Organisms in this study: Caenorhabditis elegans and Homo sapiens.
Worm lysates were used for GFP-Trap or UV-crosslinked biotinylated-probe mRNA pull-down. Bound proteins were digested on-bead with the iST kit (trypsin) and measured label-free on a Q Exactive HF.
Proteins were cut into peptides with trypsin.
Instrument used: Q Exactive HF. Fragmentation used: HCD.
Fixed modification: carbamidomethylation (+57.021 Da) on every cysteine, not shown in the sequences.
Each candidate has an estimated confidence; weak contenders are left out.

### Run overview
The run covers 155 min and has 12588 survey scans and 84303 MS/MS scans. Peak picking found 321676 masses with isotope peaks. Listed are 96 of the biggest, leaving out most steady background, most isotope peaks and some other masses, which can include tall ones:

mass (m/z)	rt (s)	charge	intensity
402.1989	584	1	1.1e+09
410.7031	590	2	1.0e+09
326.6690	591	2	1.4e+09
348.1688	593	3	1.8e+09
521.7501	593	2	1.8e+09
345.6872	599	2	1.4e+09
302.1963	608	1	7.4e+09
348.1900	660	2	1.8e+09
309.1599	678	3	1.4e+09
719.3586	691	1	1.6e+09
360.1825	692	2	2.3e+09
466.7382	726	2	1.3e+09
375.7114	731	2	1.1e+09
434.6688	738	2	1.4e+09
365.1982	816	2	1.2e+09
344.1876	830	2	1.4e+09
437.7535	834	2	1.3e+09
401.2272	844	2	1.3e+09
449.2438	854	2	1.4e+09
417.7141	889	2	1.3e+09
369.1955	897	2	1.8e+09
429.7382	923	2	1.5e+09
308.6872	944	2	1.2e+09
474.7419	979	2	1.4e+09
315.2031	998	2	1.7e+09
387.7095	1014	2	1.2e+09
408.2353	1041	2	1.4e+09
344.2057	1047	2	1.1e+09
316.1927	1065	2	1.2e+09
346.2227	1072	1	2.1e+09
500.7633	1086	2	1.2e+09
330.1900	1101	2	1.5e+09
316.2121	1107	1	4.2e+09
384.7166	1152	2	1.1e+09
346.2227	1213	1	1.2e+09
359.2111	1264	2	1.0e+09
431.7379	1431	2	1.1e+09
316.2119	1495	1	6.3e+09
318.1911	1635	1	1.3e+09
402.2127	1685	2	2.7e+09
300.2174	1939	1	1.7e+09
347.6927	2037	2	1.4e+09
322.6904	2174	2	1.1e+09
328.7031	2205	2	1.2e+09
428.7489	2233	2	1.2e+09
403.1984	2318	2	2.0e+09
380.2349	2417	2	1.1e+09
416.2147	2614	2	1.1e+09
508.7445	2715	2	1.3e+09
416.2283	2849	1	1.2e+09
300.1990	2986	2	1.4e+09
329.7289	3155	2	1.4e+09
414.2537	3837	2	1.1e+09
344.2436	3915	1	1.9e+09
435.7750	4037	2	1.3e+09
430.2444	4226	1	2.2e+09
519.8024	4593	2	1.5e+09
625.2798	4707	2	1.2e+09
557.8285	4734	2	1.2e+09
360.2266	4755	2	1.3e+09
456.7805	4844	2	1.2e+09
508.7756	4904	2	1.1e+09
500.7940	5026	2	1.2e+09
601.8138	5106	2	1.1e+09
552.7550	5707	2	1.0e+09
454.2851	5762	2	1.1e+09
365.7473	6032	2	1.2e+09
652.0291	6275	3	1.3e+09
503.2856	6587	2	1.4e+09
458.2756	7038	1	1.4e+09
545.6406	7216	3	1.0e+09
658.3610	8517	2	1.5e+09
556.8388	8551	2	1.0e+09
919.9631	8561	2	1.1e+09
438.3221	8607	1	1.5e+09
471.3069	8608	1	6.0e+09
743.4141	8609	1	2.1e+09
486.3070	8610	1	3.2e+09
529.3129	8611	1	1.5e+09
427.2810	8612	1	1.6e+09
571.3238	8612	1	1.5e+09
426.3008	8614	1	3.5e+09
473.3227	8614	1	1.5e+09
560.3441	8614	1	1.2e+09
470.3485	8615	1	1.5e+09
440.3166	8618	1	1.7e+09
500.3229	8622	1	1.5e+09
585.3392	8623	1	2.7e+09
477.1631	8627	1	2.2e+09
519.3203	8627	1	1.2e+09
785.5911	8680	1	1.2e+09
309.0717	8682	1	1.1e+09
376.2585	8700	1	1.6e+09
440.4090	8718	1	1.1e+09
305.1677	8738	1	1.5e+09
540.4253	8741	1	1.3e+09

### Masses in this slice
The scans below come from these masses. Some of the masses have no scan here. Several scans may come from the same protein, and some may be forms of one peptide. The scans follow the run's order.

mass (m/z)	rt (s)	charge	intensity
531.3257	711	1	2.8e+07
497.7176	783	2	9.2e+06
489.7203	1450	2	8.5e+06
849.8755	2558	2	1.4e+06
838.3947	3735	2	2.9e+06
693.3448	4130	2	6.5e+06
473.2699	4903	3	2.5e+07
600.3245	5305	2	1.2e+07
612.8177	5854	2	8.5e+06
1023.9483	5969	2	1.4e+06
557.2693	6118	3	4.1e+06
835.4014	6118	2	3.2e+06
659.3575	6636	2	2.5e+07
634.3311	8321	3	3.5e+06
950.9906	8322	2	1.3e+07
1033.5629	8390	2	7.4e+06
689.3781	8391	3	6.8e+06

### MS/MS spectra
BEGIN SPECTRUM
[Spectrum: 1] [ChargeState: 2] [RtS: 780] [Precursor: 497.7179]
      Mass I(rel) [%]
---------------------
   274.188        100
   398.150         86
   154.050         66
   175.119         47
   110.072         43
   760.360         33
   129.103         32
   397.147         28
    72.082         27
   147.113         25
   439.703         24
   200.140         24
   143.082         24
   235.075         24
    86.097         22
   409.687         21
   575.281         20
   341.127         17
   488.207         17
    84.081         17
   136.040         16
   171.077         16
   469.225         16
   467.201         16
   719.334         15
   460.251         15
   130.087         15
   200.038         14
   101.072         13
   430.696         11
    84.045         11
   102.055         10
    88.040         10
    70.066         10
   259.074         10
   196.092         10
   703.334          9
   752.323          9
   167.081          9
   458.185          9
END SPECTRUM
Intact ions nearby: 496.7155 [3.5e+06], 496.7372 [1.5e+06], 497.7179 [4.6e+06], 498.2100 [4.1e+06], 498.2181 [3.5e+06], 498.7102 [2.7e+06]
Likeliest peptide: SM(ox)NADADVR, 0.99
Source protein: Laminin-like protein epi-1 (epi-1, Q21313)
Fragment ions:
- 274.188: y2
- 175.119: y1
- 760.360: y7
- 72.082: V immonium
- 235.075: b2
- 575.281: y5
- 171.077: b2-64
- 460.251: y4
- 88.040: D immonium

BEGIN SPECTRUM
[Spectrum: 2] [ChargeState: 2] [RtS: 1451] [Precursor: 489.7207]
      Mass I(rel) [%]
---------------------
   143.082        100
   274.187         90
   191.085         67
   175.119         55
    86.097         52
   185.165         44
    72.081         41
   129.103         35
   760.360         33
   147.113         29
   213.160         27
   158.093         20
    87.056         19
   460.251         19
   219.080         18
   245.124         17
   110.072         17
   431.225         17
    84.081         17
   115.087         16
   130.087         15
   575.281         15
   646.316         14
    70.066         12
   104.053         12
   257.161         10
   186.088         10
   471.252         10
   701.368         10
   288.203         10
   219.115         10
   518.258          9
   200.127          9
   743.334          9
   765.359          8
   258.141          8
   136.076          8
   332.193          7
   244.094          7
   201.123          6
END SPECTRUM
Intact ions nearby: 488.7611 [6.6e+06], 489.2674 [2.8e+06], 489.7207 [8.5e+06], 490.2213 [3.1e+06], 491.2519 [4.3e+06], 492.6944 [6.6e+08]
Compared with scan 1, the neutral mass is about 15.99 Da lighter. Shared peaks include scan 1's y1, y2, y4, y5 and y7. Moved by the same mass: that scan's b2 to 219.080.
Likeliest peptide: SMNADADVR, 0.99
Source protein: Laminin-like protein epi-1 (epi-1, Q21313)
Fragment ions:
- 274.187: y2
- 191.085: a2
- 175.119: y1
- 72.081: V immonium
- 760.360: y7
- 158.093: y1-17
- 87.056: N immonium
- 460.251: y4
- 219.080: b2
- 575.281: y5
- 646.316: y6
- 104.053: M immonium
- 257.161: y2-17
- 186.088: internal NA
- 743.334: y7-17

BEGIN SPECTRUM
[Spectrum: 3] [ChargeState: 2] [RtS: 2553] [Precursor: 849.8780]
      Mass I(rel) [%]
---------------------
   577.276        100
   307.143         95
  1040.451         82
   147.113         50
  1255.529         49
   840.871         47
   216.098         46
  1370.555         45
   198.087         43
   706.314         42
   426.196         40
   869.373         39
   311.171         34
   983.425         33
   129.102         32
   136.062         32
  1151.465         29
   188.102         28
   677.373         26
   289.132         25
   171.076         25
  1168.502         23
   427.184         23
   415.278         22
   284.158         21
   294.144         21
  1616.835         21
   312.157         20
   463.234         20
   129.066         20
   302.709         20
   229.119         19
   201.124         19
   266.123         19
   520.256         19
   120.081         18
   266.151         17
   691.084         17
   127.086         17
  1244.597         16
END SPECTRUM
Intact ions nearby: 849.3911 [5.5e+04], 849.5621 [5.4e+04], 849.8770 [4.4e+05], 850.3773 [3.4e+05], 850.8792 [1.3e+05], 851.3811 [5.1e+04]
Likeliest peptide: QSIDSQGNYEGGGVCK, 0.99
Source protein: Laminin-like protein epi-1 (epi-1, Q21313)
Fragment ions:
- 577.276: y6
- 307.143: y2
- 1040.451: y10
- 147.113: y1
- 1255.529: y12
- 840.871: parent-18^2
- 216.098: b2
- 1370.555: y13
- 198.087: b2-18
- 706.314: y7
- 426.196: b4-18
- 869.373: y8
- 311.171: b3-18
- 983.425: y9
- 129.102: y1-18
- 1151.465: y11-17
- 188.102: a2
- 289.132: y2-18
- 1168.502: y11
- 427.184: b4-17
- 312.157: b3-17
- 463.234: y4
- 229.119: internal ID
- 201.124: internal SI
- 520.256: y5

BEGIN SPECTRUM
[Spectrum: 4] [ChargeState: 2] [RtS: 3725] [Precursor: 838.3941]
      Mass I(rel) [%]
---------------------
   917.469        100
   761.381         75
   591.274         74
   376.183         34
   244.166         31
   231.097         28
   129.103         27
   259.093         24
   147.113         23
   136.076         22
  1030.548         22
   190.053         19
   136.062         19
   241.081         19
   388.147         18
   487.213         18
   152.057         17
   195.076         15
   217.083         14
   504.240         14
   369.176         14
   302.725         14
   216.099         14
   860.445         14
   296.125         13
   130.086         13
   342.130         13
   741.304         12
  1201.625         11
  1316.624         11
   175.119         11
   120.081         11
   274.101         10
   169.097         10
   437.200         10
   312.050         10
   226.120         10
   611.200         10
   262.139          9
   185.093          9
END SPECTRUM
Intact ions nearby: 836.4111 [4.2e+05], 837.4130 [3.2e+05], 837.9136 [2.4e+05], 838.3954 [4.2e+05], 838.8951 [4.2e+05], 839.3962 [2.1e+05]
Likeliest peptide: EETDGNIGVGISQNDK, 0.99
Source protein: Laminin-like protein epi-1 (epi-1, Q21313)
Fragment ions:
- 917.469: y9
- 761.381: y7
- 591.274: y5
- 376.183: y3
- 231.097: a2
- 129.103: y1-18
- 259.093: b2
- 147.113: y1
- 1030.548: y10
- 241.081: b2-18
- 388.147: internal TDGN
- 487.213: y4-17
- 217.083: internal TD
- 504.240: y4
- 216.099: internal SQ
- 860.445: y8
- 130.086: y1-17
- 342.130: b3-18
- 741.304: b7-18
- 1201.625: y12
- 262.139: y2

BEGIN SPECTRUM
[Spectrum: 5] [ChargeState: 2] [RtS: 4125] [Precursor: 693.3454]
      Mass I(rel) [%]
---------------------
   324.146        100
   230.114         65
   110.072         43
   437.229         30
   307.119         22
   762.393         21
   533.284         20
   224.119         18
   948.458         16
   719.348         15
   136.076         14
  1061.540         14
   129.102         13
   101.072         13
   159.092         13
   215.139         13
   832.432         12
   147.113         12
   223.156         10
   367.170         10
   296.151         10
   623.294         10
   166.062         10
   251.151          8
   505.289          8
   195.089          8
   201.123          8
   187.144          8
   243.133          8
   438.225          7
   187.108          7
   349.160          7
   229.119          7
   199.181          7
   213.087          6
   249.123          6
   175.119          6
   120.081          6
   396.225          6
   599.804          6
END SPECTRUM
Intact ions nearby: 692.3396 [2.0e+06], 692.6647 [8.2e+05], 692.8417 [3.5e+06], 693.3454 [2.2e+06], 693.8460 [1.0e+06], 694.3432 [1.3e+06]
Likeliest peptide: SAAHADISFYFR with an M+1 precursor, 0.55
Source protein: Laminin-like protein epi-1 (epi-1, Q21313), if the peptide is right
Fragment ions:
- 230.114: b3
- 110.072: H immonium
- 719.348: y5
- 136.076: Y immonium
- 832.432: y6
- 367.170: b4
- 349.160: b4-18
- 175.119: y1
- 120.081: F immonium

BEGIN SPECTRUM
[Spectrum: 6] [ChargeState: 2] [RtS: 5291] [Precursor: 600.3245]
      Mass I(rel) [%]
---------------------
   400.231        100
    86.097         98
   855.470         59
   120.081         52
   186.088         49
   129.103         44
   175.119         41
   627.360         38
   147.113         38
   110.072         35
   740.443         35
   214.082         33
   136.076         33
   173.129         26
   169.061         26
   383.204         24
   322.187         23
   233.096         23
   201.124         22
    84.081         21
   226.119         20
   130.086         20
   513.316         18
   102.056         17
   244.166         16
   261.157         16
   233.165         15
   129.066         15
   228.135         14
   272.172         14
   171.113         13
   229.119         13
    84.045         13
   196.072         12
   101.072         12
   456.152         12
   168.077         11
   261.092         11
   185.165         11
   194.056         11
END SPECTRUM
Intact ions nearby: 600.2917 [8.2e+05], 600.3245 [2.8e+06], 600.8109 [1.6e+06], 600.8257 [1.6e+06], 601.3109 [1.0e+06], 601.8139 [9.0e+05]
Likeliest peptide: GSSLDLNIPQR, 0.99
Source protein: Laminin-like protein epi-1 (epi-1, Q21313)
Fragment ions:
- 400.231: y3
- 86.097: L/I immonium
- 855.470: y7
- 175.119: y1
- 627.360: y5
- 740.443: y6
- 214.082: b3-18
- 173.129: internal SL-28
- 383.204: y3-17
- 201.124: internal SL
- 226.119: internal PQ
- 513.316: y4
- 228.135: internal LN
- 229.119: internal LD
- 84.045: Q-17 immonium
- 101.072: Q immonium

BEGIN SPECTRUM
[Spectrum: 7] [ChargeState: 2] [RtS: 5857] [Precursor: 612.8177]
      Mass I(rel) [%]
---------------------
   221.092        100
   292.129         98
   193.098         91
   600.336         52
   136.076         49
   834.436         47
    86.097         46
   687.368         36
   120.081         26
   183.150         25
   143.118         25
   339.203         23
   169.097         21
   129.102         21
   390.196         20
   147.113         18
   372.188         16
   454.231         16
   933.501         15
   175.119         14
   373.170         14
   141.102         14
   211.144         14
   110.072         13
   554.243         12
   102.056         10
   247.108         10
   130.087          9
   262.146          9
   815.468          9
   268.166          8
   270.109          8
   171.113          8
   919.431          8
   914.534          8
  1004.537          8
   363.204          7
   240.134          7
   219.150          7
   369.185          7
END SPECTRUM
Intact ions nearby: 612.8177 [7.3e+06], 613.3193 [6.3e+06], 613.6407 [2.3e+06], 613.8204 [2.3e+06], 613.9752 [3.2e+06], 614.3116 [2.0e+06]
Likeliest peptide: GYAVFSPIQDK, 0.99
Source protein: Laminin-like protein epi-1 (epi-1, Q21313)
Fragment ions:
- 221.092: b2
- 292.129: b3
- 193.098: a2
- 600.336: y5
- 136.076: Y immonium
- 834.436: y7
- 86.097: L/I immonium
- 687.368: y6
- 120.081: F immonium
- 183.150: internal PI-28
- 143.118: internal AV-28
- 339.203: internal PIQ
- 129.102: y1-18
- 390.196: y3
- 147.113: y1
- 372.188: y3-18
- 454.231: internal PIQD
- 933.501: y8
- 373.170: y3-17
- 211.144: internal PI
- 130.087: y1-17
- 171.113: internal AV
- 1004.537: y9

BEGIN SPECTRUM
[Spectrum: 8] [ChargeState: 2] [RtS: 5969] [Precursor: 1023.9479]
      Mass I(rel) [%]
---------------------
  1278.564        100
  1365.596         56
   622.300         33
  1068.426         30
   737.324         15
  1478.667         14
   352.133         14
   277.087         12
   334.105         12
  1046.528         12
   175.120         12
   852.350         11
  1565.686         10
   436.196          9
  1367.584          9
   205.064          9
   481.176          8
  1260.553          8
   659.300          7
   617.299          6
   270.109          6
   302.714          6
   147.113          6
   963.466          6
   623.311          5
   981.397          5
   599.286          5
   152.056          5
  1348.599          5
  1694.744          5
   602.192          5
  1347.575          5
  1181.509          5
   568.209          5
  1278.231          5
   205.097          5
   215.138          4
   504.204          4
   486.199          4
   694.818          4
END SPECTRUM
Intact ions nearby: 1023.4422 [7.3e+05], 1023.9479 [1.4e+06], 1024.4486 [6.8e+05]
Likeliest peptide: FGM(ox)ESLSPISEDDSVTCR with an M+1 precursor, 0.99
Source protein: Laminin-like protein epi-1 (epi-1, Q21313)
Fragment ions:
- 1278.564: y11
- 1365.596: y12
- 622.300: y5
- 1068.426: y9
- 737.324: y6
- 1478.667: y13
- 352.133: b3
- 277.087: internal M(ox)E
- 334.105: internal GM(ox)E
- 175.120: y1
- 852.350: y7
- 436.196: y3
- 205.064: internal GM(ox)
- 481.176: b4
- 1260.553: y11-18
- 981.397: y8
- 1694.744: y15
- 1347.575: y12-18
- 1181.509: y10
- 568.209: b5
- 205.097: b2

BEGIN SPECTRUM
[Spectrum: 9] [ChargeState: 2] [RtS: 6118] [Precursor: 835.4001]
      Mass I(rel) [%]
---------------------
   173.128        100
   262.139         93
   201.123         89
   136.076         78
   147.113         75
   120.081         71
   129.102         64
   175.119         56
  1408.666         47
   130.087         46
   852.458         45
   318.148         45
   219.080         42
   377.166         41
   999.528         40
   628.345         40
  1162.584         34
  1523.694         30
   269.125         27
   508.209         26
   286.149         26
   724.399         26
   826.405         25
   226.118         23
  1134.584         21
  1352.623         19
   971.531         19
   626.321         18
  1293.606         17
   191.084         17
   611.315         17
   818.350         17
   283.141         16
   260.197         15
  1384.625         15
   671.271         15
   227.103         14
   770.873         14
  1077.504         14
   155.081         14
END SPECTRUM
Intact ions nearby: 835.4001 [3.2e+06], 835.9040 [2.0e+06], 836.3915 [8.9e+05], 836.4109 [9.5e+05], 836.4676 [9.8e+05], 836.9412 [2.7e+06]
Likeliest peptide: ERPEVIQFYMDDK, 0.99
Source protein: Laminin-like protein epi-1 (epi-1, Q21313)
Fragment ions:
- 262.139: y2
- 136.076: Y immonium
- 147.113: y1
- 120.081: F immonium
- 129.102: y1-18
- 1408.666: b11
- 130.087: y1-17
- 852.458: b7
- 377.166: y3
- 999.528: b8
- 1162.584: b9
- 1523.694: b12
- 269.125: b2-17
- 508.209: y4
- 286.149: b2
- 724.399: b6
- 826.405: parent-18^2
- 971.531: a8
- 1293.606: b10
- 611.315: b5
- 818.350: y6
- 1384.625: y11
- 671.271: y5
- 227.103: internal PE
- 770.873: y12^2

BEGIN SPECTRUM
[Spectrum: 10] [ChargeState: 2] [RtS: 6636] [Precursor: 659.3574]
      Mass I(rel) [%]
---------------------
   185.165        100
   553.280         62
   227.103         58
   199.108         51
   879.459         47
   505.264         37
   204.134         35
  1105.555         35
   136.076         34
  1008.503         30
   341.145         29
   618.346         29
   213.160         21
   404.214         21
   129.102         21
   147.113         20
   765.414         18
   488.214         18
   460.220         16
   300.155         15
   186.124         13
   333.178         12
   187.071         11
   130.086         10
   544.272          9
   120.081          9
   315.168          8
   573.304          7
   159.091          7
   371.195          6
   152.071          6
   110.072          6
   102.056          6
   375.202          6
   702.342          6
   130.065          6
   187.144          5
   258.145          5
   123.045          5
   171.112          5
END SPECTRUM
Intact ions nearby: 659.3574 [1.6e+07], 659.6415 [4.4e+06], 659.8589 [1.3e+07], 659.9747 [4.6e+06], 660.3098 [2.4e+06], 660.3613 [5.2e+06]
Likeliest peptide: LVPENFLTAEGK, 0.99
Source protein: Laminin-like protein epi-1 (epi-1, Q21313)
Fragment ions:
- 185.165: a2
- 553.280: y10^2
- 227.103: internal PE
- 199.108: internal PE-28
- 879.459: y8
- 505.264: y5
- 204.134: y2
- 1105.555: y10
- 1008.503: y9
- 341.145: internal PEN
- 618.346: y6
- 213.160: b2
- 404.214: y4
- 129.102: y1-18
- 147.113: y1
- 765.414: y7
- 488.214: internal PENF
- 186.124: y2-18
- 333.178: y3
- 187.071: internal EG
- 130.086: y1-17
- 544.272: y10-18^2
- 120.081: F immonium
- 315.168: y3-18
- 102.056: E immonium
- 375.202: internal NFL
- 702.342: internal PENFLT

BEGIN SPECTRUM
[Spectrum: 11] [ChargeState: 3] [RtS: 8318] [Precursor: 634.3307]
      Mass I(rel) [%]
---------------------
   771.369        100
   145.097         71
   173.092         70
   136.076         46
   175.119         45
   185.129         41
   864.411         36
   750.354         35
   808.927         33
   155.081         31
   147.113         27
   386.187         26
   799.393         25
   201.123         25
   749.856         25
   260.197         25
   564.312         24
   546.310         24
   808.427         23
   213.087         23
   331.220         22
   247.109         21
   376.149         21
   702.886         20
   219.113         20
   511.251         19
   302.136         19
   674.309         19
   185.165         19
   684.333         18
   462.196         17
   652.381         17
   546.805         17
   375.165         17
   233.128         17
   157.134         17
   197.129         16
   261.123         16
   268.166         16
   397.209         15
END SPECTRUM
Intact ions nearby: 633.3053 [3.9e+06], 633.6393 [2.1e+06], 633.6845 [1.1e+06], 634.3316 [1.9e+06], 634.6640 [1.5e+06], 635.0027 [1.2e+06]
Likeliest peptide: GPIYIDSITAVPYNSYK, 0.90
Source protein: Laminin-like protein epi-1 (epi-1, Q21313)
Fragment ions:
- 771.369: y6
- 136.076: Y immonium
- 155.081: b2
- 147.113: y1
- 386.187: y6^2
- 511.251: y4
- 674.309: y5
- 462.196: internal PYNS
- 375.165: internal PYN
- 268.166: b3
- 397.209: y3

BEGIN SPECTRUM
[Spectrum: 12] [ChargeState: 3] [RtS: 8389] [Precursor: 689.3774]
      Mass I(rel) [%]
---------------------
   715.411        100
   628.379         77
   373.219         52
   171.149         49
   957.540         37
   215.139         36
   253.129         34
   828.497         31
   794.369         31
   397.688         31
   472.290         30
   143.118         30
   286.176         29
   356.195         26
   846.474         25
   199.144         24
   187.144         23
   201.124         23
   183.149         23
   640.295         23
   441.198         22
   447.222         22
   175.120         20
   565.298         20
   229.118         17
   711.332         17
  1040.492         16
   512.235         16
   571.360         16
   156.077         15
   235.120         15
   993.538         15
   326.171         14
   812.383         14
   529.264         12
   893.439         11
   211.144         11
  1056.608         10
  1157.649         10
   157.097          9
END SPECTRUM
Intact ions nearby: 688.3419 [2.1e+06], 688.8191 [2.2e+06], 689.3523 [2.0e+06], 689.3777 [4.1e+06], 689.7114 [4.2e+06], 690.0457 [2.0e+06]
Likeliest peptide: VVPLDDAQATVEISGVVPTR, 0.99
Source protein: Laminin-like protein epi-1 (epi-1, Q21313)
Fragment ions:
- 715.411: y7
- 628.379: y6
- 373.219: y3
- 171.149: a2
- 957.540: y9
- 828.497: y8
- 472.290: y4
- 356.195: y3-17
- 199.144: b2
- 201.124: internal TV
- 183.149: internal PL-28
- 640.295: internal PLDDAQ
- 441.198: internal PLDD
- 175.120: y1
- 229.118: internal LD
- 512.235: internal PLDDA
- 571.360: y5
- 326.171: internal PLD
- 211.144: internal PL
- 1056.608: y10
- 1157.649: y11
- 157.097: internal GV

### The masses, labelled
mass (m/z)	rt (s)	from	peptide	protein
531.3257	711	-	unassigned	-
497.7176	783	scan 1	SM(ox)NADADVR	epi-1
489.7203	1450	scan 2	SMNADADVR	epi-1
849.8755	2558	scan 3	QSIDSQGNYEGGGVCK	epi-1
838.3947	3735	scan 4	EETDGNIGVGISQNDK	epi-1
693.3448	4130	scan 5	SAAHADISFYFR with an M+1 precursor (uncertain)	epi-1, if the peptide is right
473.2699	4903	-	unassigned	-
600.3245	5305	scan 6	GSSLDLNIPQR	epi-1
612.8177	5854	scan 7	GYAVFSPIQDK	epi-1
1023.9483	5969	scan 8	FGM(ox)ESLSPISEDDSVTCR with an M+1 precursor	epi-1
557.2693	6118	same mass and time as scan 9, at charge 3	ERPEVIQFYMDDK	epi-1
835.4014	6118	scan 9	ERPEVIQFYMDDK	epi-1
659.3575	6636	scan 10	LVPENFLTAEGK	epi-1
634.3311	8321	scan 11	GPIYIDSITAVPYNSYK	epi-1
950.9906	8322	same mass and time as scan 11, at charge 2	GPIYIDSITAVPYNSYK	epi-1
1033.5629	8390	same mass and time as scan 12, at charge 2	VVPLDDAQATVEISGVVPTR	epi-1
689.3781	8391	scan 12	VVPLDDAQATVEISGVVPTR	epi-1

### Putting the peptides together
- Scans 1, 2, 3, 4, 6, 7, 8, 9, 10, 11 and 12: 10 peptides of Laminin-like protein epi-1 (epi-1, Q21313). These scans cover residues 196-213, 377-392, 885-895, 1102-1117, 1241-1260, 1321-1333, 1346-1362, 1692-1700, 1729-1740 and 2699-2709 of its 3672 residues. Scan 5 may belong here too.